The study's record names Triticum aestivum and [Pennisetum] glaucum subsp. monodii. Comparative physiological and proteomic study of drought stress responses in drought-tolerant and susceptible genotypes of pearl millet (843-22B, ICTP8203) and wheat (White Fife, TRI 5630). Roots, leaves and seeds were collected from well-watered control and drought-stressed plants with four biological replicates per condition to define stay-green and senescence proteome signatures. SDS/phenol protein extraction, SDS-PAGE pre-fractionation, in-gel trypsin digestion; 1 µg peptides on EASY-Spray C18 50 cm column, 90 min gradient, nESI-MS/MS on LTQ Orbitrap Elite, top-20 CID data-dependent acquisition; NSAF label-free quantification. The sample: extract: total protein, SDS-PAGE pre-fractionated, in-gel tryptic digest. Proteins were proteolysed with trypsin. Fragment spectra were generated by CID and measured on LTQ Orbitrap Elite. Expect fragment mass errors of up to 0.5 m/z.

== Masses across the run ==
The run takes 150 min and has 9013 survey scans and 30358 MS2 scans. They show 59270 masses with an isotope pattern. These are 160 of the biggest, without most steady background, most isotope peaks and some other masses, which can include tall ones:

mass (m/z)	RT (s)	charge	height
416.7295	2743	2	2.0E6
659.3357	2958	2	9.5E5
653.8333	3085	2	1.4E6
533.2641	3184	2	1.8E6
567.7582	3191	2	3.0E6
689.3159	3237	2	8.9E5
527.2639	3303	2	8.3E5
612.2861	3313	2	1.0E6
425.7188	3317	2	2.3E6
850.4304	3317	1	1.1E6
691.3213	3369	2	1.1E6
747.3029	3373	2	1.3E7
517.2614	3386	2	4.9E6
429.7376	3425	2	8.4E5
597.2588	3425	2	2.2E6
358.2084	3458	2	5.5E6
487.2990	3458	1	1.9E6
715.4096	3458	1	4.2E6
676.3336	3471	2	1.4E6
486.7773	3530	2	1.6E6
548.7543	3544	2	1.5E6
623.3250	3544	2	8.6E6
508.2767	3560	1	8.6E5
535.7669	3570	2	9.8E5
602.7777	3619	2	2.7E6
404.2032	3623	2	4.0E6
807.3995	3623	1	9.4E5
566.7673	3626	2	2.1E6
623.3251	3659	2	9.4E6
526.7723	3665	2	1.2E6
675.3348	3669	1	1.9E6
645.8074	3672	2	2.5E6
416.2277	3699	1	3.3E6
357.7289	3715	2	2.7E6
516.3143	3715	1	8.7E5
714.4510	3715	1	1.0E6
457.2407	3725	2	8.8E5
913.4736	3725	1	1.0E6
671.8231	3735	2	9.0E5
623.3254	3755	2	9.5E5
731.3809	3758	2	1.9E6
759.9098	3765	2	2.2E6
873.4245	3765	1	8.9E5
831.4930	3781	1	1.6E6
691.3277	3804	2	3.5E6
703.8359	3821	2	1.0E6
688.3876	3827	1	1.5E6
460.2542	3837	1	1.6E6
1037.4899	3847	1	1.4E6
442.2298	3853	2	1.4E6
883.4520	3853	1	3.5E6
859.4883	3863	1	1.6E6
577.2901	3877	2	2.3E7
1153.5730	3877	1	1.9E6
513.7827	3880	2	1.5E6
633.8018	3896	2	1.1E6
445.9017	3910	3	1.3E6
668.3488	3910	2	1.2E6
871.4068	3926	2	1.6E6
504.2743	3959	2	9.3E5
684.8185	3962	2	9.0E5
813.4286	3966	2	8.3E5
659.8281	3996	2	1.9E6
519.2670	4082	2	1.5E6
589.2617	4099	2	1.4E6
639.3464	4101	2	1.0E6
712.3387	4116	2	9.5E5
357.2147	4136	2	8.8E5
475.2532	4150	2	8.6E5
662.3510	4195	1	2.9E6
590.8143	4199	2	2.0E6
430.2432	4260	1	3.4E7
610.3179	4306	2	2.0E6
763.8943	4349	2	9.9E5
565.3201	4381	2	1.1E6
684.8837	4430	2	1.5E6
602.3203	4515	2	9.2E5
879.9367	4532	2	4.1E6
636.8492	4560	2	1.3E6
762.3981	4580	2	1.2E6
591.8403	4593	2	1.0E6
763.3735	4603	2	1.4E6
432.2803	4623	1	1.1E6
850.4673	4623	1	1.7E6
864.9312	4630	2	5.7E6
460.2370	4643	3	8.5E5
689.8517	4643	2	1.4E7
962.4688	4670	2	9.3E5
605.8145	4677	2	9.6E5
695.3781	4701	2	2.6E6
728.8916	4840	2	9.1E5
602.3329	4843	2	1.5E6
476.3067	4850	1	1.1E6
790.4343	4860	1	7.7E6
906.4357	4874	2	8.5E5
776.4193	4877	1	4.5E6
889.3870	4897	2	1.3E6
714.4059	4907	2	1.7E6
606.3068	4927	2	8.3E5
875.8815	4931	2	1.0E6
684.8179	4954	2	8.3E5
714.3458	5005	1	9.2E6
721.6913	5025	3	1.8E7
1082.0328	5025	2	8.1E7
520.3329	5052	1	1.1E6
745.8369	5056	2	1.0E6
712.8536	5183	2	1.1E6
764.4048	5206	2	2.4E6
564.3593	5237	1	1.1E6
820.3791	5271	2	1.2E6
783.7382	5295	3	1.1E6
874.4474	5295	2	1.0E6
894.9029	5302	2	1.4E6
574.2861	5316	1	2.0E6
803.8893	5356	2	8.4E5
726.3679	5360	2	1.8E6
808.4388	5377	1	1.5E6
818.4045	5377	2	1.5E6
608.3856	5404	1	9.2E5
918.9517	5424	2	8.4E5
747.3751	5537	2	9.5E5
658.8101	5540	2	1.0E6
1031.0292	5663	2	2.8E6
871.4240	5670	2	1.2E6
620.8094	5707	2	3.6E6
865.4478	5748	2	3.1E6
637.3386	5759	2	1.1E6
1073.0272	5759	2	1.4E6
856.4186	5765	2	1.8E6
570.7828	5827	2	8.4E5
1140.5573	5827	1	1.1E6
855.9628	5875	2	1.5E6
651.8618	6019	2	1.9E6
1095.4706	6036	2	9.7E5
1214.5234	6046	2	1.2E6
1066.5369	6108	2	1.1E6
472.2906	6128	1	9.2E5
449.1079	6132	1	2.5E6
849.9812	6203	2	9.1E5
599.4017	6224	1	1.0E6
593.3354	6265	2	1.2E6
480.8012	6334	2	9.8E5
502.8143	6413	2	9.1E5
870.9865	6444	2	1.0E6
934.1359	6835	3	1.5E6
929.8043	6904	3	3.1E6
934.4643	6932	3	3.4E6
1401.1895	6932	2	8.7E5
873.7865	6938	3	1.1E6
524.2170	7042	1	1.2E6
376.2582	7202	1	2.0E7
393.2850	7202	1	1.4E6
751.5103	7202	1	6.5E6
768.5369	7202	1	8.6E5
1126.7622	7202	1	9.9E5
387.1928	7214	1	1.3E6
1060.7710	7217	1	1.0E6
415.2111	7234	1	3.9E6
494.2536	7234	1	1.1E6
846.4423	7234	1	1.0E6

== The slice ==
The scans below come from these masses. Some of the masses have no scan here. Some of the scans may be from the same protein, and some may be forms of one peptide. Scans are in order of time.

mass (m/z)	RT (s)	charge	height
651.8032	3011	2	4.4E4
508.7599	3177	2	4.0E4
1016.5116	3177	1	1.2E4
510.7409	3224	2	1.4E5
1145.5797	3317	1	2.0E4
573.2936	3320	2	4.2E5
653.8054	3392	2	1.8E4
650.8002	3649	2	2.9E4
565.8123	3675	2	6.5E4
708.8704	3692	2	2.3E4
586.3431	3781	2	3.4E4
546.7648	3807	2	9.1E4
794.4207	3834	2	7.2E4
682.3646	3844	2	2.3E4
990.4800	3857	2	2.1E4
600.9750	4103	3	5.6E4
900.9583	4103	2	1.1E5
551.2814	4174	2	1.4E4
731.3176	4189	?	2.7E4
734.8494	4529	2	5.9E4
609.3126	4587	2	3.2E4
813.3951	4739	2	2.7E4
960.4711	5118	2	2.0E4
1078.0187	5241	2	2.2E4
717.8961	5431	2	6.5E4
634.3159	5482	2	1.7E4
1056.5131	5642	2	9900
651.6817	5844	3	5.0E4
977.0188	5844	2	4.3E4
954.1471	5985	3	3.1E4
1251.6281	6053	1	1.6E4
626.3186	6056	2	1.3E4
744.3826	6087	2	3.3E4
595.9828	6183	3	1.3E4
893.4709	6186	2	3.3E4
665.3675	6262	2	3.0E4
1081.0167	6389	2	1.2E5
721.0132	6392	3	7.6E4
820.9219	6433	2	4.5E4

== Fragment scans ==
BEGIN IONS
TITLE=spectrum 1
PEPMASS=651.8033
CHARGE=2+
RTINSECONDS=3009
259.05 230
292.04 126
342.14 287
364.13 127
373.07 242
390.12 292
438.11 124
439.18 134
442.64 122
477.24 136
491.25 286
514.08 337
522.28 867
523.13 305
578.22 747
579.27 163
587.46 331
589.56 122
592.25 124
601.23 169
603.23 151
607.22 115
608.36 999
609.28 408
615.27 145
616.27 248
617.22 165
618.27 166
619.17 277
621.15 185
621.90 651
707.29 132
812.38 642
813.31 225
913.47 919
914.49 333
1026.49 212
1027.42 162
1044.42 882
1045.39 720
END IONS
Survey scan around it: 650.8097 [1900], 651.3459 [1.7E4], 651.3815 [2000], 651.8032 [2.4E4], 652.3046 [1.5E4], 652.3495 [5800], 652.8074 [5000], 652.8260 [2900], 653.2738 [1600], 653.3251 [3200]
Matched peaks:
m/z 578.22: y5
m/z 812.38: y7
m/z 913.47: y8
m/z 1044.42: y9
m/z 608.36: y10²⁺
m/z 259.05: b2
m/z 1026.49: y9-H2O
m/z 373.07: b3-NH3
m/z 707.29: b6-H2O
m/z 390.12: y3 or b3
m/z 491.25: y4 or b4
m/z 579.27: y5 13C
m/z 813.31: y7 13C
m/z 914.49: y8 13C
m/z 1045.39: y9 13C
Potential peptides:
* SK(+43.01)MTYASTNEK: 0.90
Protein: ADF-H domain-containing protein (LOC123105663, A0A1D5ZLT8, Triticum aestivum)

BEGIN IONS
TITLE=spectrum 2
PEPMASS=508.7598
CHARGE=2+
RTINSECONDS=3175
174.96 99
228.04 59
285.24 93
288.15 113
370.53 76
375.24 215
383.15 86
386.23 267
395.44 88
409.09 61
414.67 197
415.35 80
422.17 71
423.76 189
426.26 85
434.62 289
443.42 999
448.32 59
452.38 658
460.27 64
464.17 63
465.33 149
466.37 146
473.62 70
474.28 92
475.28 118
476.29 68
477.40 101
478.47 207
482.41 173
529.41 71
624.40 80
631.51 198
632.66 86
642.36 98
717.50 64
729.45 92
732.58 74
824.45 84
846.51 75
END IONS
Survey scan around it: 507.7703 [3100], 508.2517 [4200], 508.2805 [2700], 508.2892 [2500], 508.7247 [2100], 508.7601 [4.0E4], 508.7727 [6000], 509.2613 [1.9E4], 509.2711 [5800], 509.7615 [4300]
Matched peaks:
m/z 174.96: y1
m/z 288.15: y2
m/z 375.24: y3
m/z 631.51: y5
m/z 732.58: y6
m/z 395.44: y7²⁺
m/z 846.51: y8
m/z 423.76: y8²⁺
m/z 452.38: y9²⁺
m/z 228.04: b3
m/z 285.24: b4
m/z 386.23: b5
m/z 642.36: b7
m/z 729.45: b8
m/z 443.42: y9-H2O²⁺
m/z 624.40: b7-H2O
m/z 824.45: b9-H2O
m/z 632.66: y5 13C
Potential peptides:
* (+42.01)-AGGGTQQSLR: 0.99
Protein: ENTH domain-containing protein (CFC21_096378, A0A9R1MYL2, Triticum aestivum)

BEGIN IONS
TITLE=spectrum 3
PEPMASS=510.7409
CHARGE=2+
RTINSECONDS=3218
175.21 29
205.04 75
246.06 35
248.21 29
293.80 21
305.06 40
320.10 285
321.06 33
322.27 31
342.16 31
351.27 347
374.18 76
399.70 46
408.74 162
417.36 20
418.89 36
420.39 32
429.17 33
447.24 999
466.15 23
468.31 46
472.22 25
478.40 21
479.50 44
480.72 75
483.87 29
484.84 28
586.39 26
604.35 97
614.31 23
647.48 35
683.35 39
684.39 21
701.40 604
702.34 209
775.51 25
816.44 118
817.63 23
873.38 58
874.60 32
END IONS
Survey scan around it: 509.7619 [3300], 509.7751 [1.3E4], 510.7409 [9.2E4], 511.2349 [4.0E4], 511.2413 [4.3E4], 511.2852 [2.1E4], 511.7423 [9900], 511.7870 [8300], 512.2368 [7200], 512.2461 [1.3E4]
Matched peaks:
m/z 175.21: y1
m/z 246.06: y2
m/z 374.18: y3
m/z 604.35: y5
m/z 701.40: y6
m/z 351.27: y6²⁺
m/z 816.44: y7
m/z 408.74: y7²⁺
m/z 873.38: y8
m/z 205.04: b2
m/z 320.10: b3
m/z 417.36: b4
m/z 586.39: y5-H2O
m/z 683.35: y6-H2O
m/z 702.34: y6 13C
m/z 817.63: y7 13C
Potential peptides:
* FGDPTEQAR: 0.99
Protein: RRM domain-containing protein (LOC123190503, A0A3B6B5R2, Triticum aestivum)

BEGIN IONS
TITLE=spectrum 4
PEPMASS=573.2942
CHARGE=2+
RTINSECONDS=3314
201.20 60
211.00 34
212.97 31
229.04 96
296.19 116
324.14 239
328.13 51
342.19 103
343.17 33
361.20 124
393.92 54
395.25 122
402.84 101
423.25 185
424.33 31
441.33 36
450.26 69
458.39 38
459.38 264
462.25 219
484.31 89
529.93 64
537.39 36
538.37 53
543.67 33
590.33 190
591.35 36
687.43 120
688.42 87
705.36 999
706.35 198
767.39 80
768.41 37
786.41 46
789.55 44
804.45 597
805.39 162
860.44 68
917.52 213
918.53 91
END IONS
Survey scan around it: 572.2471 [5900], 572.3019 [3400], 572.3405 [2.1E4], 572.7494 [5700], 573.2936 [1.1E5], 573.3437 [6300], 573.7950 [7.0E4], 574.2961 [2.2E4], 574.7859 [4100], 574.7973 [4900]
Matched peaks:
m/z 361.20: y3
m/z 462.25: y4
m/z 590.33: y5
m/z 705.36: y6
m/z 804.45: y7
m/z 402.84: y7²⁺
m/z 917.52: y8
m/z 459.38: y8²⁺
m/z 229.04: b2
m/z 342.19: b3
m/z 441.33: b4
m/z 687.43: y6-H2O
m/z 786.41: y7-H2O
m/z 450.26: y8-H2O²⁺
m/z 211.00: b2-H2O
m/z 324.14: b3-H2O
m/z 423.25: b4-H2O
m/z 538.37: b5-H2O
m/z 767.39: b7-H2O
m/z 201.20: a2
m/z 424.33: b4-H2O 13C
m/z 591.35: y5 13C
m/z 706.35: y6 13C
m/z 805.39: y7 13C
m/z 918.53: y8 13C
Potential peptides:
* EVIVDQTGER: 0.99
Protein: ADF-H domain-containing protein (LOC123105663, A0A1D5ZLT8, Triticum aestivum)

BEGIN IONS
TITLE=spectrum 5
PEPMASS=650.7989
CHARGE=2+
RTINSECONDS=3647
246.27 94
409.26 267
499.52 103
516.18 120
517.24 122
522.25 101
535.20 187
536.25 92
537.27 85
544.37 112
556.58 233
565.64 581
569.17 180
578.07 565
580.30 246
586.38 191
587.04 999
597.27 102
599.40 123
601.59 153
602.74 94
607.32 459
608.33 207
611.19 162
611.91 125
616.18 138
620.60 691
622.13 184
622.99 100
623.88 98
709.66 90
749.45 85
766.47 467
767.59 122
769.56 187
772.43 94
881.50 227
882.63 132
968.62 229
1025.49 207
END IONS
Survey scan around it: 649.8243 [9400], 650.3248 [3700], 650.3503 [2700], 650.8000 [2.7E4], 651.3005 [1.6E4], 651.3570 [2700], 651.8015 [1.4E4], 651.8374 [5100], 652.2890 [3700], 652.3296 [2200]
Matched peaks:
m/z 246.27: y2
m/z 409.26: y3
m/z 580.30: y4
m/z 766.47: y6
m/z 881.50: y7
m/z 968.62: y8
m/z 1025.49: y9
m/z 587.04: y10²⁺
m/z 535.20: b6
m/z 749.45: y6-NH3
m/z 578.07: y10-H2O²⁺
m/z 517.24: b6-H2O
m/z 767.59: y6 13C
m/z 882.63: y7 13C
Potential peptides:
* GAFGSDGEK(+43.01)YAR: 0.85
Protein: alanine--glyoxylate transaminase (CFC21_007820, A0A9R1IRS8, Triticum aestivum)

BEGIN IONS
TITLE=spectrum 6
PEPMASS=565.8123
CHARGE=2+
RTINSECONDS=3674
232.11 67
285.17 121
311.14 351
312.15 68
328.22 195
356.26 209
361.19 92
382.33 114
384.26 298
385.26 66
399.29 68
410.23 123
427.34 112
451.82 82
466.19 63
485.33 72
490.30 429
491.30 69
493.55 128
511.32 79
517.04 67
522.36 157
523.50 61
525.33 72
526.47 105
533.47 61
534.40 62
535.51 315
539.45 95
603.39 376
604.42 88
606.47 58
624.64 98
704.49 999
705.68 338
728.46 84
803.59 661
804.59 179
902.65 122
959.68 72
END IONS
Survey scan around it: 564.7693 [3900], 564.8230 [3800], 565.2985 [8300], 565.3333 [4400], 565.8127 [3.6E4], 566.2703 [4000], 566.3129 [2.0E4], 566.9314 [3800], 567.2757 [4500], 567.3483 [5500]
Matched peaks:
m/z 232.11: y2
m/z 361.19: y3
m/z 490.30: y4
m/z 603.39: y5
m/z 704.49: y6
m/z 803.59: y7
m/z 902.65: y8
m/z 451.82: y8²⁺
m/z 959.68: y9
m/z 328.22: b3
m/z 427.34: b4
m/z 311.14: b3-NH3
m/z 410.23: b4-NH3
m/z 511.32: b5-NH3
m/z 399.29: a4
m/z 491.30: y4 13C
m/z 604.42: y5 13C
m/z 705.68: y6 13C
m/z 804.59: y7 13C
Potential peptides:
* K(+43.01)GVVTLEEGR: 0.70
* (+43.01)-KGVVTLEEGR: 0.15
Protein: RuBisCO large subunit-binding protein subunit beta, chloroplastic (LOC123088383, A0A3B6TBW8, Triticum aestivum)

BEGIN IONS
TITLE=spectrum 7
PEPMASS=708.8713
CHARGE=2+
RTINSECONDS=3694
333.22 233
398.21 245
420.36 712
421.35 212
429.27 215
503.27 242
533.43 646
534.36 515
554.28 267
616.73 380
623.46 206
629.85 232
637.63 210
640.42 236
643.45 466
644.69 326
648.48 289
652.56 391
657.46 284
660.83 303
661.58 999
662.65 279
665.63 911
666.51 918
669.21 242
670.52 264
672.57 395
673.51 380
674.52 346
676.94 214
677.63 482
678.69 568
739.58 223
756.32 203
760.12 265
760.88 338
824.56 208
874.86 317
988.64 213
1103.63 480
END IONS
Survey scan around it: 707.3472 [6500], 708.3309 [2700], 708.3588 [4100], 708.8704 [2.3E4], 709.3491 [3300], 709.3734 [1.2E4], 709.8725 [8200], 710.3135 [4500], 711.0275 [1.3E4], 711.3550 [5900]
Matched peaks:
m/z 333.22: y3
m/z 420.36: y4
m/z 533.43: y5
m/z 661.58: y6
m/z 760.88: y7
m/z 874.86: y8
m/z 988.64: y9
m/z 1103.63: y10
m/z 652.56: y12²⁺
m/z 429.27: b4
m/z 657.46: b6
m/z 756.32: b7
m/z 640.42: b6-NH3
m/z 739.58: b7-NH3
m/z 421.35: y4 13C
m/z 662.65: y6 13C
Potential peptides:
* LAEDNNVQLSSVK: 0.99
Protein: Acetyltransferase component of pyruvate dehydrogenase complex (LOC123143036, A0A3B6QBJ3, Triticum aestivum)

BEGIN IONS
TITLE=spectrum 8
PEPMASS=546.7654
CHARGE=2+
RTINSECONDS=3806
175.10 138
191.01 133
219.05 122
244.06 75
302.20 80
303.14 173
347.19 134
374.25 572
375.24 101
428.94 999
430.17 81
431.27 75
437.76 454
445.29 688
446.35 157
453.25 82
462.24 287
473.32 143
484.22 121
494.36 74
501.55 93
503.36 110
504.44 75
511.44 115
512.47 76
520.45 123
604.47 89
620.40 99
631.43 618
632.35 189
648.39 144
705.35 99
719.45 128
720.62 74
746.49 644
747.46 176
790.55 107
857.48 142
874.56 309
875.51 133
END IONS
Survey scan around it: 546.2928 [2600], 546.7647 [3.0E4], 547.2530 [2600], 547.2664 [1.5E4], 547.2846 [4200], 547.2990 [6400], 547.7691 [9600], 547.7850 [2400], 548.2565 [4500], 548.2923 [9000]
Matched peaks:
m/z 175.10: y1
m/z 303.14: y2
m/z 374.25: y3
m/z 445.29: y4
m/z 631.43: y5
m/z 746.49: y6
m/z 874.56: y7
m/z 437.76: y7²⁺
m/z 473.32: y8²⁺
m/z 219.05: b2
m/z 347.19: b3
m/z 462.24: b4
m/z 648.39: b5
m/z 719.45: b6
m/z 790.55: b7
m/z 857.48: y7-NH3
m/z 428.94: y7-H2O²⁺
m/z 191.01: a2
m/z 375.24: y3 13C
m/z 446.35: y4 13C
m/z 632.35: y5 13C
m/z 720.62: b6 13C
m/z 747.46: y6 13C
m/z 875.51: y7 13C
Potential peptides:
* FAQDWAAQR: 0.99
Protein: Pathogenesis-related protein 1-17 (Pr-1-17, F8S6U7, Triticum aestivum)

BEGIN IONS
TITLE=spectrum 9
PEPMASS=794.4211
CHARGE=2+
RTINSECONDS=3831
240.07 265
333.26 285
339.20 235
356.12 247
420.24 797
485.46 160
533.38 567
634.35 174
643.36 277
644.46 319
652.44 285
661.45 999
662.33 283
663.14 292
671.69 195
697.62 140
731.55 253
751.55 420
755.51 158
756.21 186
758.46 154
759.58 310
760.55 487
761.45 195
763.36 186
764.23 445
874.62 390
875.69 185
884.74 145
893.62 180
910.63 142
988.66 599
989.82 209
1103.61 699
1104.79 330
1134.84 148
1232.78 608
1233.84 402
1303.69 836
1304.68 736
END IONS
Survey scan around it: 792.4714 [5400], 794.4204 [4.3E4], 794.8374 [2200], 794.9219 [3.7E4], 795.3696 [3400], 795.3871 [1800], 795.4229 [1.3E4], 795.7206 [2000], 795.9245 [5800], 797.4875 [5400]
Compared with scan 7, the neutral mass is about 171.10 Da heavier. Shared peaks include that scan's y4, y5, y6, y7, y8, y9, y10 and y12²⁺.
Matched peaks:
m/z 333.26: y3
m/z 420.24: y4
m/z 533.38: y5
m/z 661.45: y6
m/z 760.55: y7
m/z 874.62: y8
m/z 988.66: y9
m/z 1103.61: y10
m/z 1232.78: y11
m/z 1303.69: y12
m/z 652.44: y12²⁺
m/z 485.46: b4
m/z 644.46: y6-NH3
m/z 339.20: b3-NH3
m/z 643.36: y6-H2O or y12-H2O²⁺
m/z 662.33: y6 13C
m/z 761.45: y7 13C
m/z 875.69: y8 13C
m/z 989.82: y9 13C
m/z 1104.79: y10 13C
m/z 1233.84: y11 13C
m/z 1304.68: y12 13C
Potential peptides:
* K(+43.01)LAEDNNVQLSSVK: 0.50
* (+43.01)-KLAEDNNVQLSSVK: 0.40
Protein: Acetyltransferase component of pyruvate dehydrogenase complex (LOC123143036, A0A3B6QBJ3, Triticum aestivum)

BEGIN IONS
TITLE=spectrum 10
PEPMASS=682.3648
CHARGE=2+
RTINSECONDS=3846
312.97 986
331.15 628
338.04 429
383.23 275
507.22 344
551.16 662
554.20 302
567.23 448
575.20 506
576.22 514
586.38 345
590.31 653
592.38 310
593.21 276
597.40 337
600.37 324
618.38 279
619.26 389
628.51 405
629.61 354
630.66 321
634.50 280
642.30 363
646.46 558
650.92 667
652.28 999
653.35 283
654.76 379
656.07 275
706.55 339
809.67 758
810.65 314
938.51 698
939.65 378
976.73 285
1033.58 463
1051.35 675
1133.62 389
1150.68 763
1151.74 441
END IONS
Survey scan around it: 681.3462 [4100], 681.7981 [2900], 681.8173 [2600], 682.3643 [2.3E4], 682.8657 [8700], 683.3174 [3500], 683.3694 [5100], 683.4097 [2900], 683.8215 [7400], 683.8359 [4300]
Matched peaks:
m/z 331.15: y3
m/z 551.16: y5
m/z 809.67: y7
m/z 938.51: y8
m/z 1051.35: y9
m/z 1150.68: y10
m/z 312.97: b3
m/z 642.30: b6
m/z 976.73: b8
m/z 1033.58: b9
m/z 810.65: y7 13C
m/z 939.65: y8 13C
m/z 1151.74: y10 13C
Potential peptides:
* NVVLESK(+43.01)YGSPK: 0.85
Protein: RuBisCO large subunit-binding protein subunit beta, chloroplastic (LOC123088383, A0A3B6TBW8, Triticum aestivum)

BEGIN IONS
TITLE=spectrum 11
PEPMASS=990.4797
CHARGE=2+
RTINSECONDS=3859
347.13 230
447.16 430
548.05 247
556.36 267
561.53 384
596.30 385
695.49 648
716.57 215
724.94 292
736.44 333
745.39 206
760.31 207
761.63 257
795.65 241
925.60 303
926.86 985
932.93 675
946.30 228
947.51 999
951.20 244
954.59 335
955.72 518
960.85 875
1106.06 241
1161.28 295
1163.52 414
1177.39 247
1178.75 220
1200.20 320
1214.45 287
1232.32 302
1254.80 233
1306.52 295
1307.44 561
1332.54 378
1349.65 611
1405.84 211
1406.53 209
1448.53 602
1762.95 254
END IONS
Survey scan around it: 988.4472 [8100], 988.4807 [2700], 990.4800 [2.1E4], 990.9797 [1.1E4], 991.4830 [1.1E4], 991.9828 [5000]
Matched peaks: none
Potential peptides: no confident match

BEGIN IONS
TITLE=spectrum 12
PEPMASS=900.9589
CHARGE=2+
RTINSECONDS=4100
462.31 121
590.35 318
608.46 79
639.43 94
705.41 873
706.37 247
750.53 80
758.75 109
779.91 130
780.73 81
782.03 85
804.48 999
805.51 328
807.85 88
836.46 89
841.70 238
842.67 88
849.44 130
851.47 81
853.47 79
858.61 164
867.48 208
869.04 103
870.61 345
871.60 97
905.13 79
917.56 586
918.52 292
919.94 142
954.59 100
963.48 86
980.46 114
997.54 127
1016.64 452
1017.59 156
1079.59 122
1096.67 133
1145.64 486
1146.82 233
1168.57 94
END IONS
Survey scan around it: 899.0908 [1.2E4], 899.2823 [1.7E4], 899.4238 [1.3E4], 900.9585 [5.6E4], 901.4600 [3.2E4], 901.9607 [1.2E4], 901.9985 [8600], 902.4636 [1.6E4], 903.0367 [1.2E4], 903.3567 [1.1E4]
Relative to scan 4, this peptide measures about 655.33 Da heavier. Recurring here: that scan's y4, y5, y6, y7 and y8. Shifted by that mass: scan 4's b3 to 997.54 (b8 here), b4 to 1096.67 (b9 here), y3 to 1016.64 (y9 here).
Matched peaks:
m/z 462.31: y4
m/z 590.35: y5
m/z 705.41: y6
m/z 804.48: y7
m/z 917.56: y8
m/z 1016.64: y9
m/z 1145.64: y10
m/z 779.91: y13²⁺
m/z 997.54: b8
m/z 1096.67: b9
m/z 639.43: b5-NH3
m/z 867.48: b7-NH3
m/z 1079.59: b9-NH3
m/z 706.37: y6 13C
m/z 805.51: y7 13C
m/z 918.52: y8 13C
m/z 1017.59: y9 13C
m/z 1146.82: y10 13C
Potential peptides:
* LENQK(+43.01)EVIVDQTGER: 0.90
Protein: ADF-H domain-containing protein (LOC123105663, A0A1D5ZLT8, Triticum aestivum)

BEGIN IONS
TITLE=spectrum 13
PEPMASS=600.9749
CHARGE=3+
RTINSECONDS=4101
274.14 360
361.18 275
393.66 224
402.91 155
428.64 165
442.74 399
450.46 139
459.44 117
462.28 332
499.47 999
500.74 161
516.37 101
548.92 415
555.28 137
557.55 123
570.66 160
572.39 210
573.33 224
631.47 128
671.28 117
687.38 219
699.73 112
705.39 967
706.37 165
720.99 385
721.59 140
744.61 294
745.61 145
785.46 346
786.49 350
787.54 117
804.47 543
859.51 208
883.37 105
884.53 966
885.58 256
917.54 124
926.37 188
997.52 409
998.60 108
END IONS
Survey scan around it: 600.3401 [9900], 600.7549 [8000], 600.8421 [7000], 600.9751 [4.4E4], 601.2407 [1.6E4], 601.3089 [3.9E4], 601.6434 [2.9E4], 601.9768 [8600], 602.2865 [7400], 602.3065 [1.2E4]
The same neutral mass as scan 12, in a different charge state and at about the same time. The peaks in common include scan 12's b8, y4, y6, y7 and y8.
Matched peaks:
m/z 361.18: y3
m/z 462.28: y4
m/z 705.39: y6
m/z 804.47: y7
m/z 402.91: y7²⁺
m/z 917.54: y8
m/z 459.44: y8²⁺
m/z 785.46: b6
m/z 884.53: b7
m/z 442.74: b7²⁺
m/z 997.52: b8
m/z 499.47: b8²⁺
m/z 548.92: b9²⁺
m/z 720.99: b12²⁺
m/z 572.39: y5-H2O
m/z 687.38: y6-H2O
m/z 450.46: y8-H2O²⁺
m/z 573.33: y10²⁺ or y5-NH3
m/z 706.37: y6 13C
m/z 885.58: b7 13C
m/z 998.60: b8 13C
Potential peptides:
* LENQK(+43.01)EVIVDQTGER: 0.80
* (+43.01)-LENQKEVIVDQTGER: 0.05
Protein: ADF-H domain-containing protein (LOC123105663, A0A1D5ZLT8, Triticum aestivum)

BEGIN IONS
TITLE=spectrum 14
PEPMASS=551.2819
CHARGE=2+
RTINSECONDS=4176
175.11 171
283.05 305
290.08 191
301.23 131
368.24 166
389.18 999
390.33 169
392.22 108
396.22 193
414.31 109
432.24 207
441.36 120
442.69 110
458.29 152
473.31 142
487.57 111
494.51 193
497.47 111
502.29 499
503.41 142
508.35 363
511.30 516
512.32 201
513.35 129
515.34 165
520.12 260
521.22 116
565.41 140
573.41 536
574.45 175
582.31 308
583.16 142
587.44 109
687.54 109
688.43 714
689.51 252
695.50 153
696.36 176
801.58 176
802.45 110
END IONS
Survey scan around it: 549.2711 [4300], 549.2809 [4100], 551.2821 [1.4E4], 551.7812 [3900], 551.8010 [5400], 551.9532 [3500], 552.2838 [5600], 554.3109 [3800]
Matched peaks:
m/z 175.11: y1
m/z 290.08: y2
m/z 389.18: y3
m/z 502.29: y4
m/z 573.41: y5
m/z 688.43: y6
m/z 801.58: y7
m/z 458.29: y8²⁺
m/z 301.23: b3
m/z 414.31: b4
m/z 283.05: b3-H2O
m/z 396.22: b4-H2O
m/z 511.30: b5-H2O
m/z 582.31: b6-H2O
m/z 696.36: b7-NH3
m/z 390.33: y3 13C
m/z 503.41: y4 13C
m/z 512.32: b5-H2O 13C
m/z 574.45: y5 13C
m/z 583.16: b6-H2O 13C
m/z 689.51: y6 13C
m/z 802.45: y7 13C
Potential peptides:
* EGNLDAIVDR: 0.99
Protein: non-specific serine/threonine protein kinase (LOC123062147, A0A3B6EJ36, Triticum aestivum)

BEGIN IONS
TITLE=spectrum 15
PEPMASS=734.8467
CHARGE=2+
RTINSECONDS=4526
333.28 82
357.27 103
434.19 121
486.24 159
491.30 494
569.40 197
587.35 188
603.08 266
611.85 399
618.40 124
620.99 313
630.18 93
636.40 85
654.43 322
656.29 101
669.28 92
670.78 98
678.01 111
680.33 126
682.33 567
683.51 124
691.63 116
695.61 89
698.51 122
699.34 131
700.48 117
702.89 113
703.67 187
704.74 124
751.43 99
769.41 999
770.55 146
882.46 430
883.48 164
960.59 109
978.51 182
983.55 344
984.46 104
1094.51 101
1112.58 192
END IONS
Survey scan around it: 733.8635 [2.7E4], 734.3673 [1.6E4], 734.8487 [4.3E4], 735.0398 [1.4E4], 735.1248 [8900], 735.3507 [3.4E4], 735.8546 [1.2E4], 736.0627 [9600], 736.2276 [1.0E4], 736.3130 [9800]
Matched peaks:
m/z 333.28: y3
m/z 434.19: y4
m/z 491.30: y5
m/z 654.43: y6
m/z 769.41: y7
m/z 882.46: y8
m/z 983.55: y9
m/z 1112.58: y10
m/z 620.99: y11²⁺
m/z 357.27: b3
m/z 486.24: b4
m/z 587.35: b5
m/z 978.51: b8
m/z 636.40: y6-H2O
m/z 751.43: y7-H2O
m/z 611.85: y11-H2O²⁺
m/z 569.40: b5-H2O
m/z 682.33: b6-H2O
m/z 683.51: b6-H2O 13C
m/z 770.55: y7 13C
m/z 883.48: y8 13C
m/z 984.46: y9 13C
Potential peptides:
* DIQETIDYGTTGR: 0.99
Protein: alanine--glyoxylate transaminase (CFC21_007820, A0A9R1IRS8, Triticum aestivum)

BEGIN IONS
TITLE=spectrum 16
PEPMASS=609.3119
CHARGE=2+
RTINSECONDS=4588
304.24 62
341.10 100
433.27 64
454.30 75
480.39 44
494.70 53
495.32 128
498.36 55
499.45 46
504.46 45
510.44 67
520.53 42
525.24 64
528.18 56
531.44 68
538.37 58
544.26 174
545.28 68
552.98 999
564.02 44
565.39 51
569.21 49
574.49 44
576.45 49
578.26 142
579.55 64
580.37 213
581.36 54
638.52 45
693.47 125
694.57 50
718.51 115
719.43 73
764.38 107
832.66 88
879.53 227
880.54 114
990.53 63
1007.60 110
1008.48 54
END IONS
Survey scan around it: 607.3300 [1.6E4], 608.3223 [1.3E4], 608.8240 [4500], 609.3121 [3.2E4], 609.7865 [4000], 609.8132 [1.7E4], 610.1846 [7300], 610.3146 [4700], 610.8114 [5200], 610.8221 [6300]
Matched peaks:
m/z 304.24: y2
m/z 433.27: y3
m/z 580.37: y4
m/z 693.47: y5
m/z 764.38: y6
m/z 879.53: y7
m/z 1007.60: y8
m/z 504.46: y8²⁺
m/z 552.98: y9²⁺
m/z 454.30: b4
m/z 525.24: b5
m/z 638.52: b6
m/z 990.53: y8-NH3
m/z 495.32: y8-H2O²⁺
m/z 581.36: y4 13C
m/z 694.57: y5 13C
m/z 880.54: y7 13C
m/z 1008.48: y8 13C
Potential peptides:
* LPQDALFEER: 0.99
Protein: CNH domain-containing protein (CFC21_060477, A0A9R1GTX7, Triticum aestivum)

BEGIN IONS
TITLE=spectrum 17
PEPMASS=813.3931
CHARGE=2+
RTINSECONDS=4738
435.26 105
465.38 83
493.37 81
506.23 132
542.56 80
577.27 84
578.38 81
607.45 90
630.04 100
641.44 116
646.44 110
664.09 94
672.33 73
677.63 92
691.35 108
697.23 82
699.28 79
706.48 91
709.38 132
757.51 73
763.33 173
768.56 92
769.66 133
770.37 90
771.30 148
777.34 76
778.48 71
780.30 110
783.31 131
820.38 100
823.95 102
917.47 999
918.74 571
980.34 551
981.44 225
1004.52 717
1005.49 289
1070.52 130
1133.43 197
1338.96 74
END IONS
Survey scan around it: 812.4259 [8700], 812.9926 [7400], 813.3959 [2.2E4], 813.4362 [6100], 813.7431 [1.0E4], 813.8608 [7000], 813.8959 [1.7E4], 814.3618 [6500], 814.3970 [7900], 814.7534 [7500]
Matched peaks:
m/z 435.26: y3
m/z 506.23: y4
m/z 577.27: y5
m/z 763.33: y7
m/z 820.38: y8
m/z 917.47: y9
m/z 1004.52: y10
m/z 1133.43: y11
m/z 709.38: b6
m/z 691.35: b6-H2O
m/z 706.48: y6 or y13²⁺
m/z 1005.49: y10 13C
Potential peptides:
* LTDYESPGGEAAFLR: 0.99
Protein: non-specific serine/threonine protein kinase (LOC123062147, A0A3B6EJ36, Triticum aestivum)

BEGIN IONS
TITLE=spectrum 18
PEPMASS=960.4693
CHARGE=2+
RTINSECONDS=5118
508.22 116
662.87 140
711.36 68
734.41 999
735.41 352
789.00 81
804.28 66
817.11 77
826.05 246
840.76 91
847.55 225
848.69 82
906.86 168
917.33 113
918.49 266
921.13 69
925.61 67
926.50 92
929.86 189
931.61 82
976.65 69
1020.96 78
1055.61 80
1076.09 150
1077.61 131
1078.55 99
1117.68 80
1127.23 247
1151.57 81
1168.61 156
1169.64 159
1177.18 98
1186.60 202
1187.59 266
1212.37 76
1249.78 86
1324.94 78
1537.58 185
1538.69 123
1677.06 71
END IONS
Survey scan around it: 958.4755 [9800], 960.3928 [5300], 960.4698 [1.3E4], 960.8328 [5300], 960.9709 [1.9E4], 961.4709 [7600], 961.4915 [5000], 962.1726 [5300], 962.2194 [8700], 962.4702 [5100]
Matched peaks:
m/z 508.22: y4
m/z 734.41: y6
m/z 847.55: y7
m/z 976.65: y8
m/z 1077.61: y9
m/z 1249.78: y11
m/z 1537.58: y15
m/z 826.05: y16²⁺
m/z 1186.60: b13
m/z 817.11: y16-H2O²⁺
m/z 711.36: b9-NH3
m/z 926.50: b11-H2O
m/z 1055.61: b12-H2O
m/z 1168.61: b13-H2O
m/z 735.41: y6 13C
m/z 848.69: y7 13C
m/z 1078.55: y9 13C
m/z 1538.69: y15 13C
Potential peptides:
* GLVIGSGSGDTELPEGFER: 0.99
Protein: Cytokinin-N-glucosyltransferase 1 (UGT76C1, A0A9R1G344, Triticum aestivum)

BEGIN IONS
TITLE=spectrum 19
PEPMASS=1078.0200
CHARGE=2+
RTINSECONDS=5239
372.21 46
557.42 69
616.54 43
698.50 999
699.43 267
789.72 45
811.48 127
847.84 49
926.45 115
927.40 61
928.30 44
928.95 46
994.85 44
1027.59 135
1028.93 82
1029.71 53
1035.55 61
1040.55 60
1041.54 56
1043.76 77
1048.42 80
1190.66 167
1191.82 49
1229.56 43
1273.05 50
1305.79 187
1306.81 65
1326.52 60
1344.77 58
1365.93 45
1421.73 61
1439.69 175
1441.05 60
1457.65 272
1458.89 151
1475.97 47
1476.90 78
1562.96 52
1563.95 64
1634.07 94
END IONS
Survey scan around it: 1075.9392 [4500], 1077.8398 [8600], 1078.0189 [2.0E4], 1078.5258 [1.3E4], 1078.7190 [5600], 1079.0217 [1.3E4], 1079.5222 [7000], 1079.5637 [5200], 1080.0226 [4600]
Matched peaks:
m/z 698.50: y6
m/z 811.48: y7
m/z 926.45: y8
m/z 1027.59: y9
m/z 1190.66: y10
m/z 1305.79: y11
m/z 1475.97: y13
m/z 1562.96: y14
m/z 1634.07: y15
m/z 1229.56: b12
m/z 1344.77: b13
m/z 1457.65: b14
m/z 1326.52: b13-H2O
m/z 1439.69: b14-H2O
m/z 699.43: y6 13C
m/z 927.40: y8 13C
m/z 1191.82: y10 13C
m/z 1306.81: y11 13C
Potential peptides:
* SESFAASGLDYTDIPNAQIR: 0.90
Protein: a variant or close relative of Acetyltransferase component of pyruvate dehydrogenase complex (LOC123143036, A0A3B6QBJ3, Triticum aestivum)

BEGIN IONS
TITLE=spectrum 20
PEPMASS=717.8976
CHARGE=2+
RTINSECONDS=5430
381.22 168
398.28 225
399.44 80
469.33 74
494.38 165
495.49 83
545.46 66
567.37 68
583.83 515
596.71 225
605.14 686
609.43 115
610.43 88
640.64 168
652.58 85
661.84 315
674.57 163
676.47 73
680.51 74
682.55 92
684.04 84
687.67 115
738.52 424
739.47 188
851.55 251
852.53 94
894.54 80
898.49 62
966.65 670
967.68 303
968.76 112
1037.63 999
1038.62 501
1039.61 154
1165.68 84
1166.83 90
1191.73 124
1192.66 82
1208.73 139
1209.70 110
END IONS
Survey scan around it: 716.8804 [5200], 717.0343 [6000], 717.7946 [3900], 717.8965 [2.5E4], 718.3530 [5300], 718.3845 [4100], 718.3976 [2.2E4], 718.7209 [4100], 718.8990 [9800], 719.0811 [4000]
Matched peaks:
m/z 494.38: y4
m/z 609.43: y5
m/z 738.52: y6
m/z 851.55: y7
m/z 966.65: y8
m/z 1037.63: y9
m/z 1208.73: y10
m/z 605.14: y10²⁺
m/z 661.84: y11²⁺
m/z 398.28: b3
m/z 469.33: b4
m/z 1191.73: y10-NH3
m/z 652.58: y11-H2O²⁺
m/z 381.22: b3-NH3
m/z 567.37: b5-NH3
m/z 680.51: b6-NH3
m/z 399.44: b3 13C
m/z 739.47: y6 13C
m/z 852.53: y7 13C
m/z 967.68: y8 13C
m/z 1038.62: y9 13C
m/z 1192.66: y10-NH3 13C
m/z 1209.70: y10 13C
Potential peptides:
* ILK(+43.01)ADIEDYLAK: 0.90
Protein: Acetyltransferase component of pyruvate dehydrogenase complex (LOC123143036, A0A3B6QBJ3, Triticum aestivum)

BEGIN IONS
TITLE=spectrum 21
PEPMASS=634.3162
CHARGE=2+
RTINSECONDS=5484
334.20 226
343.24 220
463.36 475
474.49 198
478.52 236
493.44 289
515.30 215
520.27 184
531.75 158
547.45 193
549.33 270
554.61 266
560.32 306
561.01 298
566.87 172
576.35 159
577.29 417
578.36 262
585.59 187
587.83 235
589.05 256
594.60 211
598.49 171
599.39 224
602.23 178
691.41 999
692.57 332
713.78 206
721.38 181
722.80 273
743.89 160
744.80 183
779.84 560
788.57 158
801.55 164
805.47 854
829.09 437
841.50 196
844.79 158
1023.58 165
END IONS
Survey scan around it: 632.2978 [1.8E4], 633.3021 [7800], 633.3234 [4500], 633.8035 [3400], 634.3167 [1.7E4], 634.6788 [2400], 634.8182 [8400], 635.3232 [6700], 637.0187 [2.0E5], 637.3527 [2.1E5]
Matched peaks:
m/z 493.44: y4
m/z 691.41: y6
m/z 805.47: y7
m/z 334.20: b3
m/z 463.36: b4
m/z 577.29: b5
m/z 1023.58: b9
m/z 576.35: y5-H2O
m/z 560.32: b5-NH3
m/z 549.33: a5
m/z 692.57: y6 13C
Potential peptides:
* GYIENPTTM(+15.99)LL: 0.99
Protein: Acetyltransferase component of pyruvate dehydrogenase complex (LOC123143036, A0A3B6QBJ3, Triticum aestivum)

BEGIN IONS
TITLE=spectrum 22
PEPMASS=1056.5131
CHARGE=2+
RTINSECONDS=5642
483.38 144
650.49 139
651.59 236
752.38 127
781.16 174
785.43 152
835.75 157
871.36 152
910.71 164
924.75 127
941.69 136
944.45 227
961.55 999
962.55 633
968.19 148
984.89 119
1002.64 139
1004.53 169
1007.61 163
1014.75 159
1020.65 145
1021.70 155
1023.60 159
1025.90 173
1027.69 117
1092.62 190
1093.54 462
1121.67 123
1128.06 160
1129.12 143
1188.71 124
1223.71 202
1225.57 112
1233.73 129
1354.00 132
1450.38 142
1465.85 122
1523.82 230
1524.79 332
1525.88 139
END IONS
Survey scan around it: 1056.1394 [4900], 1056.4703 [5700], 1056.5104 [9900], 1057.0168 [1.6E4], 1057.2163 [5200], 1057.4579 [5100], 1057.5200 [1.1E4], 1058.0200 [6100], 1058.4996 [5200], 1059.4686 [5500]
Matched peaks:
m/z 651.59: y5
m/z 961.55: y8
m/z 1092.62: y9
m/z 1223.71: y10
m/z 1523.82: y13
m/z 1020.65: b9
m/z 871.36: b8-H2O
m/z 1002.64: b9-H2O
m/z 962.55: y8 13C
Potential peptides:
* VLQTFN(+0.98)GQMMPNVELAYR: 0.65
* VLQTFNGQ(+0.98)MMPNVELAYR: 0.05
Protein: RRM domain-containing protein (LOC123190503, A0A3B6B5R2, Triticum aestivum), if the peptide is right

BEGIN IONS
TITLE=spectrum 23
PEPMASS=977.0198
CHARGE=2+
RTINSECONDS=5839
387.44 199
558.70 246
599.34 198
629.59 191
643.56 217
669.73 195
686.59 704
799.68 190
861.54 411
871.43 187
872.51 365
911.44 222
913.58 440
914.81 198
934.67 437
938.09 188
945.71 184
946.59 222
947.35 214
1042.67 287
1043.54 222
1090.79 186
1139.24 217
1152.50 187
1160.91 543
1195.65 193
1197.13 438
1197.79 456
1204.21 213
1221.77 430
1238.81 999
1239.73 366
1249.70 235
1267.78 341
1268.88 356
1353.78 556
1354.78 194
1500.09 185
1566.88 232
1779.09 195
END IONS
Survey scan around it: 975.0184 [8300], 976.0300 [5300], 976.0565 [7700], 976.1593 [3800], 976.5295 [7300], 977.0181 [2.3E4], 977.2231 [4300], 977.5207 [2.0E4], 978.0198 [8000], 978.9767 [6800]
Matched peaks:
m/z 387.44: y3
m/z 558.70: y4
m/z 629.59: y5
m/z 686.59: y6
m/z 799.68: y7
m/z 913.58: y8
m/z 1042.67: y9
m/z 1238.81: y11
m/z 1353.78: y12
m/z 911.44: b8
m/z 1267.78: b11
m/z 1566.88: b14
m/z 1779.09: b16
m/z 1249.70: b11-H2O
m/z 1043.54: y9 13C
m/z 1239.73: y11 13C
m/z 1354.78: y12 13C
Potential peptides:
* EVELEDPVENIGAK(+43.01)LVR: 0.90
Protein: RuBisCO large subunit-binding protein subunit beta, chloroplastic (LOC123088383, A0A3B6TBW8, Triticum aestivum)

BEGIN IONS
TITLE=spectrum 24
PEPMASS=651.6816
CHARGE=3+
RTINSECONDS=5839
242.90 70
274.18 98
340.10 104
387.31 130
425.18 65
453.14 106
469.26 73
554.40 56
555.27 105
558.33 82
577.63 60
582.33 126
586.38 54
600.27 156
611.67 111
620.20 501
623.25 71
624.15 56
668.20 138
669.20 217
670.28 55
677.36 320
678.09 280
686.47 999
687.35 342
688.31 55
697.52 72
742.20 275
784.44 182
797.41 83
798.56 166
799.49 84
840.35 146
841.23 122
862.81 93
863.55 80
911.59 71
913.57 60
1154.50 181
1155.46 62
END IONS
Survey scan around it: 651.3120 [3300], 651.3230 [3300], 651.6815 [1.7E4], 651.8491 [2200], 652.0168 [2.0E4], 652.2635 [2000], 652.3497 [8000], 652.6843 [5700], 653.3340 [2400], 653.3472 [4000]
The same neutral mass as scan 23, in a different charge state and at about the same time. The peaks in common include that scan's b8, y3, y4, y6, y7 and y8.
Matched peaks:
m/z 274.18: y2
m/z 387.31: y3
m/z 558.33: y4
m/z 686.47: y6
m/z 799.49: y7
m/z 913.57: y8
m/z 620.20: y11²⁺
m/z 677.36: y12²⁺
m/z 742.20: y13²⁺
m/z 798.56: y14²⁺
m/z 862.81: y15²⁺
m/z 600.27: b5
m/z 911.59: b8
m/z 1154.50: b10
m/z 577.63: b10²⁺
m/z 840.35: b15²⁺
m/z 340.10: b3-H2O
m/z 453.14: b4-H2O
m/z 582.33: b5-H2O
m/z 687.35: y6 13C
m/z 1155.46: b10 13C
Potential peptides:
* EVELEDPVENIGAK(+43.01)LVR: 0.90
Protein: RuBisCO large subunit-binding protein subunit beta, chloroplastic (LOC123088383, A0A3B6TBW8, Triticum aestivum)

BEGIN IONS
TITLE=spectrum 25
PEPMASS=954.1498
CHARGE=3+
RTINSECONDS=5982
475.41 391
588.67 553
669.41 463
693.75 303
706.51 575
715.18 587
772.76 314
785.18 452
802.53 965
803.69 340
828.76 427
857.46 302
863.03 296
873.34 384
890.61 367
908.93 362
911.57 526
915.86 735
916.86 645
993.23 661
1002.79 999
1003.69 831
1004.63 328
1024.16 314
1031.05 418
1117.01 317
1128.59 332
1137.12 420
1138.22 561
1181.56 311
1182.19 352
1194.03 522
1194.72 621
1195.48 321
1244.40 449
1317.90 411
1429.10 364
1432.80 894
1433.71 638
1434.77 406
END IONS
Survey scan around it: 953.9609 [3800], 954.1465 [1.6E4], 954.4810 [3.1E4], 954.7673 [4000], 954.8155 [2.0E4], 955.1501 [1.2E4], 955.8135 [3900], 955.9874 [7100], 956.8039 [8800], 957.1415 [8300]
Matched peaks:
m/z 475.41: y3
m/z 588.67: y4
m/z 802.53: y6
m/z 915.86: y7
m/z 1002.79: y8
m/z 1429.10: y12
m/z 715.18: y12²⁺
m/z 772.76: y13²⁺
m/z 1181.56: y20²⁺
m/z 1317.90: b12
m/z 1432.80: b13
m/z 1137.12: b21²⁺
m/z 1194.03: b22²⁺
m/z 803.69: y6 13C
m/z 1433.71: b13 13C
Potential peptides:
* TLDGIQIEM(+15.99)QATDPSEISLDVIK(+43.01)ER: 0.40
Protein: ADF-H domain-containing protein (LOC123105663, A0A1D5ZLT8, Triticum aestivum), if the peptide is right

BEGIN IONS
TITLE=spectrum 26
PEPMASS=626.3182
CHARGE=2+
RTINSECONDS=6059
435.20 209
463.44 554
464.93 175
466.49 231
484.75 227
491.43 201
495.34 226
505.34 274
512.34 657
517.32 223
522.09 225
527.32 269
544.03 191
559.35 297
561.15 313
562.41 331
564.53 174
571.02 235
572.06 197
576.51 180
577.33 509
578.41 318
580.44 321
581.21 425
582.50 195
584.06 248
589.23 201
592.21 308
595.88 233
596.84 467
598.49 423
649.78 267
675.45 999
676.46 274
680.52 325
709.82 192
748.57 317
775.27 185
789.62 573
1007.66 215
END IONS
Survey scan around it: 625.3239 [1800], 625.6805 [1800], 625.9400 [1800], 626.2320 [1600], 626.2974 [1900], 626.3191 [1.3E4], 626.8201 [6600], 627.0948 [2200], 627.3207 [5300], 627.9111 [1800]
Relative to scan 21, the neutral mass is about 16.00 Da lighter. Recurring here: that scan's b5. Moved by the same mass: that scan's b9 to 1007.66, y6 to 675.45, y7 to 789.62.
Matched peaks:
m/z 578.41: y5
m/z 675.45: y6
m/z 789.62: y7
m/z 577.33: b5
m/z 1007.66: b9
m/z 559.35: b5-H2O
m/z 435.20: a4
m/z 676.46: y6 13C
Potential peptides:
* GYIENPTTMLL: 0.95
Protein: Acetyltransferase component of pyruvate dehydrogenase complex (LOC123143036, A0A3B6QBJ3, Triticum aestivum)

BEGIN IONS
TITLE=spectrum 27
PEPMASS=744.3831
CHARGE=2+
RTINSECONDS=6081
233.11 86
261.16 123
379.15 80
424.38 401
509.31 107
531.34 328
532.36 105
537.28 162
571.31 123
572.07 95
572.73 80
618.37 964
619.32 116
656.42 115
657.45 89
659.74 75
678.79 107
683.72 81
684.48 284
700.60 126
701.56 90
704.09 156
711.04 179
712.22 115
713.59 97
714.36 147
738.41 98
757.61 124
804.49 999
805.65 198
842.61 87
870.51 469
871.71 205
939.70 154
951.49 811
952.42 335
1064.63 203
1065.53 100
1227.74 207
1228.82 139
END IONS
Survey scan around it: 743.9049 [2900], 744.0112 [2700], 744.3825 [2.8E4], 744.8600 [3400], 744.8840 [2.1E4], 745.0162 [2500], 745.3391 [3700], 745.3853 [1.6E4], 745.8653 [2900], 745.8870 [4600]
Matched peaks:
m/z 531.34: y5
m/z 618.37: y6
m/z 804.49: y7
m/z 951.49: y8
m/z 1064.63: y9
m/z 1227.74: y10
m/z 261.16: b2
m/z 424.38: b3
m/z 537.28: b4
m/z 684.48: b5
m/z 870.51: b6
m/z 233.11: a2
m/z 509.31: a4
m/z 656.42: a5
m/z 532.36: y5 13C
m/z 619.32: y6 13C
m/z 805.65: y7 13C
m/z 952.42: y8 13C
m/z 1065.53: y9 13C
m/z 1228.82: y10 13C
Potential peptides:
* IFYIFWSPDTAK: 0.99
Protein: ADF-H domain-containing protein (LOC123105663, A0A1D5ZLT8, Triticum aestivum)

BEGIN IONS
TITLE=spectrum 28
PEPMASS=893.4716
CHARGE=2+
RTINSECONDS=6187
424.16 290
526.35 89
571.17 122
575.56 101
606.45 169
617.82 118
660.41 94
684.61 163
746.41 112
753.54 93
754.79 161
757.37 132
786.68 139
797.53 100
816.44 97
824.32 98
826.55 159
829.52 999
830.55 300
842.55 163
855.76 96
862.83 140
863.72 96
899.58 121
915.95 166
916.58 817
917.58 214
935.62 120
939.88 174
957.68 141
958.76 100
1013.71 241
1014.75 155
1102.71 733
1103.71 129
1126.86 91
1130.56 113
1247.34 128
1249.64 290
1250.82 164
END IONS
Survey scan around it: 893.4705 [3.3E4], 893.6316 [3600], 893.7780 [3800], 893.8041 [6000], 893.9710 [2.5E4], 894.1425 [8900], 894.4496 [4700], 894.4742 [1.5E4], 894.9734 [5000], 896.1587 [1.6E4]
Against scan 27, this peptide measures about 298.18 Da heavier. Shared peaks include that scan's b3 and b5. Shifted by that mass: scan 27's y5 to 829.52 (y7 here), y6 to 916.58 (y8 here), y7 to 1102.71 (y9 here), y8 to 1249.64 (y10 here).
Matched peaks:
m/z 829.52: y7
m/z 916.58: y8
m/z 1102.71: y9
m/z 1249.64: y10
m/z 424.16: b3
m/z 684.61: b5
m/z 957.68: b7
m/z 899.58: y8-NH3
m/z 842.55: a6
m/z 830.55: y7 13C
m/z 917.58: y8 13C
m/z 958.76: b7 13C
m/z 1103.71: y9 13C
m/z 1250.82: y10 13C
Potential peptides:
* IFYIFWSPDTAK(+43.01)VR: 0.90
Protein: ADF-H domain-containing protein (LOC123105663, A0A1D5ZLT8, Triticum aestivum)

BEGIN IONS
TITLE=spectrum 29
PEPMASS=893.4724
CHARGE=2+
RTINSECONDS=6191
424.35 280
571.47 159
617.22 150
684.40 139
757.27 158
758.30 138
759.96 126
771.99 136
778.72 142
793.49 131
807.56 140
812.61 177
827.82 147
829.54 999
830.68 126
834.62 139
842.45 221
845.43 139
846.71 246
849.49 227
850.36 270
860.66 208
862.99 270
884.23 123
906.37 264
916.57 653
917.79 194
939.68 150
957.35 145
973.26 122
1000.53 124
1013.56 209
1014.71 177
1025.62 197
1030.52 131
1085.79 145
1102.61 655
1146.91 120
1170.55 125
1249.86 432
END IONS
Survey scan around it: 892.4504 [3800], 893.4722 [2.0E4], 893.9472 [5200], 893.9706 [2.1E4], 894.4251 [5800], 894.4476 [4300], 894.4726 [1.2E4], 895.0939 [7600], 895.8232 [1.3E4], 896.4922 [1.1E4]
The same precursor as scan 28 and at about the same time. Recurring here: scan 28's b3, b5, y7, y8, y9 and y10.
Matched peaks:
m/z 829.54: y7
m/z 916.57: y8
m/z 1102.61: y9
m/z 1249.86: y10
m/z 424.35: b3
m/z 684.40: b5
m/z 939.68: b7-H2O
m/z 842.45: a6
m/z 830.68: y7 13C
Potential peptides:
* IFYIFWSPDTAK(+43.01)VR: 0.90
Protein: ADF-H domain-containing protein (LOC123105663, A0A1D5ZLT8, Triticum aestivum)

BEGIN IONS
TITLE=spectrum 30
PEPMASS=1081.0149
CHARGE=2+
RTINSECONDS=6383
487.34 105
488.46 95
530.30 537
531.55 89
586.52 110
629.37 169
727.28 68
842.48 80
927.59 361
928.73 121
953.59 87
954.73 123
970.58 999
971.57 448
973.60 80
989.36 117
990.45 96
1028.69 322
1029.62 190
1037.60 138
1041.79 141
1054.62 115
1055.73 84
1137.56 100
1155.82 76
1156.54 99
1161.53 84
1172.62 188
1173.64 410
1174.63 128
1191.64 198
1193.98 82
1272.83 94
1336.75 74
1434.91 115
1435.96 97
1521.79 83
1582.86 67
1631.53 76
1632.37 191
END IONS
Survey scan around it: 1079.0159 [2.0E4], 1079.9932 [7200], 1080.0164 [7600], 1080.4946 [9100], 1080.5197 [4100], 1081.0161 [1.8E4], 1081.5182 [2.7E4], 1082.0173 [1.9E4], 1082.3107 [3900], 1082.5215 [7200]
Matched peaks:
m/z 530.30: y4
m/z 629.37: y5
m/z 970.58: y8
m/z 1172.62: y10
m/z 1434.91: y12
m/z 727.28: b6
m/z 842.48: b7
m/z 989.36: b8
m/z 1191.64: b10
m/z 1631.53: b14
m/z 953.59: y8-NH3
m/z 1054.62: y9-NH3
m/z 1155.82: y10-NH3
m/z 1173.64: b10-H2O
m/z 971.57: y8 13C
m/z 1055.73: y9-NH3 13C
m/z 1174.63: b10-H2O 13C
m/z 1435.96: y12 13C
Potential peptides:
* FAVFDFDFTTPEDVPK(+43.01)SR: 0.40
Protein: ADF-H domain-containing protein (LOC123105663, A0A1D5ZLT8, Triticum aestivum), if the peptide is right

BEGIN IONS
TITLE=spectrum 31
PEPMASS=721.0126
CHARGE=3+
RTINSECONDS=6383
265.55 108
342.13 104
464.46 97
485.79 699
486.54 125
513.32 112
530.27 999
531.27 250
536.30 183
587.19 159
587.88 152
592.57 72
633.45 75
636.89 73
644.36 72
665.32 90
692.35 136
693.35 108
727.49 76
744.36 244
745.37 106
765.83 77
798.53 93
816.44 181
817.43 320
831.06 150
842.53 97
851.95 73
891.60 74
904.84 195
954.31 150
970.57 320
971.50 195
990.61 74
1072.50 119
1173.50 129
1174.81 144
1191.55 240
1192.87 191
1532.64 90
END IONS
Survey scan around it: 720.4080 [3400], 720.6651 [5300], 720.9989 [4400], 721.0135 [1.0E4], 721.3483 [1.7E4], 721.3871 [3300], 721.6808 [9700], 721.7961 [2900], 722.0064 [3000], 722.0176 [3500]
Matched peaks:
m/z 530.27: y4
m/z 265.55: y4²⁺
m/z 744.36: y6
m/z 970.57: y8
m/z 485.79: y8²⁺
m/z 536.30: y9²⁺
m/z 842.53: b7
m/z 1191.55: b10
m/z 1532.64: b13
m/z 816.44: b14²⁺
m/z 513.32: y4-NH3
m/z 1072.50: b9-H2O
m/z 1173.50: b10-H2O
m/z 587.19: y10²⁺ or b10-H2O²⁺
m/z 531.27: y4 13C
m/z 745.37: y6 13C
m/z 971.50: y8 13C
Potential peptides:
* FAVFDFDFTTPEDVPK(+43.01)SR: 0.90
Protein: ADF-H domain-containing protein (LOC123105663, A0A1D5ZLT8, Triticum aestivum)

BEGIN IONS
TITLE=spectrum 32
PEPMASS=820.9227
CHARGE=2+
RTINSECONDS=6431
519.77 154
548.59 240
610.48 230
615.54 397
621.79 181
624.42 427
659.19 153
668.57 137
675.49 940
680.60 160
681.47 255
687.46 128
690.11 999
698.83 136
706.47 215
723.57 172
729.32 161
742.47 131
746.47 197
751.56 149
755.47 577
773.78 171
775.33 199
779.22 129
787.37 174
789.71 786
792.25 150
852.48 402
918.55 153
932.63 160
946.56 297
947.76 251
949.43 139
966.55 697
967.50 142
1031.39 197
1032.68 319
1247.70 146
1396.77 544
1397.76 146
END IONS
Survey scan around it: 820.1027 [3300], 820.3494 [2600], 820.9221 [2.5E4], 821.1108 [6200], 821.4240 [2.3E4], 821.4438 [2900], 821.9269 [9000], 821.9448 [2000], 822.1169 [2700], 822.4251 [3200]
Against scan 26, this peptide measures about 389.21 Da heavier. The peaks in common include scan 26's y6 and y7. Shifted by that mass: scan 26's b5 to 966.55 (b8 here), b9 to 1396.77 (b12 here).
Matched peaks:
m/z 675.49: y6
m/z 789.71: y7
m/z 918.55: y8
m/z 610.48: b5
m/z 723.57: b6
m/z 852.48: b7
m/z 966.55: b8
m/z 1396.77: b12
m/z 706.47: b6-NH3
m/z 949.43: b8-NH3
m/z 1247.70: b11-H2O
m/z 967.50: b8 13C
m/z 1397.76: b12 13C
Potential peptides:
* (+43.01)-AFKGYIENPTTMLL: 0.55
* AFK(+43.01)GYIENPTTMLL: 0.25
Protein: Acetyltransferase component of pyruvate dehydrogenase complex (LOC123143036, A0A3B6QBJ3, Triticum aestivum), if the peptide is right

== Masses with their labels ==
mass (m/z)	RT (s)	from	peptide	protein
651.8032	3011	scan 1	SK(+43.01)MTYASTNEK	ADF-H domain-containing protein (A0A1D5ZLT8)
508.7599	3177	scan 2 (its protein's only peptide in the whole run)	(+42.01)-AGGGTQQSLR	ENTH domain-containing protein (A0A9R1MYL2) (rests on one peptide)
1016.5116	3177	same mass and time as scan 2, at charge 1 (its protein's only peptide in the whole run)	(+42.01)-AGGGTQQSLR	ENTH domain-containing protein (A0A9R1MYL2) (rests on one peptide)
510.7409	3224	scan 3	FGDPTEQAR	RRM domain-containing protein (A0A3B6B5R2)
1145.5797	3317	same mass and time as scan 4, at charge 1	EVIVDQTGER	ADF-H domain-containing protein (A0A1D5ZLT8)
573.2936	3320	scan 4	EVIVDQTGER	ADF-H domain-containing protein (A0A1D5ZLT8)
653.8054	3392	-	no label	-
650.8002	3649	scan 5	GAFGSDGEK(+43.01)YAR	alanine--glyoxylate transaminase (A0A9R1IRS8)
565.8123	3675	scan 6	K(+43.01)GVVTLEEGR (site uncertain)	RuBisCO large subunit-binding protein subunit beta, chloroplastic (A0A3B6TBW8)
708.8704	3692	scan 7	LAEDNNVQLSSVK	Acetyltransferase component of pyruvate dehydrogenase complex (A0A3B6QBJ3)
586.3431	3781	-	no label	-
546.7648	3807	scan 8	FAQDWAAQR	Pr-1-17
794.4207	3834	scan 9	K(+43.01)LAEDNNVQLSSVK (site uncertain)	Acetyltransferase component of pyruvate dehydrogenase complex (A0A3B6QBJ3)
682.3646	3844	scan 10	NVVLESK(+43.01)YGSPK	RuBisCO large subunit-binding protein subunit beta, chloroplastic (A0A3B6TBW8)
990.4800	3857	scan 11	no label	-
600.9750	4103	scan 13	LENQK(+43.01)EVIVDQTGER (site uncertain)	ADF-H domain-containing protein (A0A1D5ZLT8)
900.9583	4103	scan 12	LENQK(+43.01)EVIVDQTGER	ADF-H domain-containing protein (A0A1D5ZLT8)
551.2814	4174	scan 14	EGNLDAIVDR	non-specific serine/threonine protein kinase (A0A3B6EJ36)
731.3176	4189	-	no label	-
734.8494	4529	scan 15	DIQETIDYGTTGR	alanine--glyoxylate transaminase (A0A9R1IRS8)
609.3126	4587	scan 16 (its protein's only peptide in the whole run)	LPQDALFEER	CNH domain-containing protein (A0A9R1GTX7) (rests on one peptide)
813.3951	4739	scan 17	LTDYESPGGEAAFLR	non-specific serine/threonine protein kinase (A0A3B6EJ36)
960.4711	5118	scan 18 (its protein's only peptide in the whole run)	GLVIGSGSGDTELPEGFER	UGT76C1 (rests on one peptide)
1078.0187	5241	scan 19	SESFAASGLDYTDIPNAQIR	a variant or close relative of Acetyltransferase component of pyruvate dehydrogenase complex (A0A3B6QBJ3)
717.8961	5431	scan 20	ILK(+43.01)ADIEDYLAK	Acetyltransferase component of pyruvate dehydrogenase complex (A0A3B6QBJ3)
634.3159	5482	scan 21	GYIENPTTM(+15.99)LL	Acetyltransferase component of pyruvate dehydrogenase complex (A0A3B6QBJ3)
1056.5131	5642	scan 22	VLQTFN(+0.98)GQMMPNVELAYR (uncertain)	RRM domain-containing protein (A0A3B6B5R2), if the peptide is right
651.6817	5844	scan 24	EVELEDPVENIGAK(+43.01)LVR	RuBisCO large subunit-binding protein subunit beta, chloroplastic (A0A3B6TBW8)
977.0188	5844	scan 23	EVELEDPVENIGAK(+43.01)LVR	RuBisCO large subunit-binding protein subunit beta, chloroplastic (A0A3B6TBW8)
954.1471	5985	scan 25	TLDGIQIEM(+15.99)QATDPSEISLDVIK(+43.01)ER (only a guess)	ADF-H domain-containing protein (A0A1D5ZLT8), if the peptide is right
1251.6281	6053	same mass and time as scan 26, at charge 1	GYIENPTTMLL	Acetyltransferase component of pyruvate dehydrogenase complex (A0A3B6QBJ3)
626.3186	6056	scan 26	GYIENPTTMLL	Acetyltransferase component of pyruvate dehydrogenase complex (A0A3B6QBJ3)
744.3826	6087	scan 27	IFYIFWSPDTAK	ADF-H domain-containing protein (A0A1D5ZLT8)
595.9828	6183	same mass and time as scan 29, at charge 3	IFYIFWSPDTAK(+43.01)VR	ADF-H domain-containing protein (A0A1D5ZLT8)
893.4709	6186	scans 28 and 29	IFYIFWSPDTAK(+43.01)VR	ADF-H domain-containing protein (A0A1D5ZLT8)
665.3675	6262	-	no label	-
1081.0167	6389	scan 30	FAVFDFDFTTPEDVPK(+43.01)SR (only a guess)	ADF-H domain-containing protein (A0A1D5ZLT8), if the peptide is right
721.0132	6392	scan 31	FAVFDFDFTTPEDVPK(+43.01)SR	ADF-H domain-containing protein (A0A1D5ZLT8)
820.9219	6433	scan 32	(+43.01)-AFKGYIENPTTMLL (uncertain)	Acetyltransferase component of pyruvate dehydrogenase complex (A0A3B6QBJ3), if the peptide is right

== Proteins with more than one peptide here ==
- Scans 1, 4, 12, 13, 27, 28, 29 and 31: 6 peptides of ADF-H domain-containing protein (LOC123105663, A0A1D5ZLT8, Triticum aestivum). These scans cover residues 34-48 and 66-108 of its 138 residues. Scans 25 and 30 may belong here too.
- Scans 5 and 15: 2 peptides of alanine--glyoxylate transaminase (CFC21_007820, A0A9R1IRS8, Triticum aestivum). These scans cover residues 227-251 of its 477 residues.
- Scans 6, 10, 23 and 24: 3 peptides of RuBisCO large subunit-binding protein subunit beta, chloroplastic (LOC123088383, A0A3B6TBW8, Triticum aestivum). These scans cover residues 121-132, 143-159 and 255-264 of its 629 residues.
- Scans 7, 9, 19, 20, 21 and 26: 5 peptides of Acetyltransferase component of pyruvate dehydrogenase complex (LOC123143036, A0A3B6QBJ3, Triticum aestivum) or of its close relatives. Scan 32 may belong here too.
- Scans 14 and 17: 2 peptides of non-specific serine/threonine protein kinase (LOC123062147, A0A3B6EJ36, Triticum aestivum). These scans cover residues 357-371 and 553-562 of its 650 residues.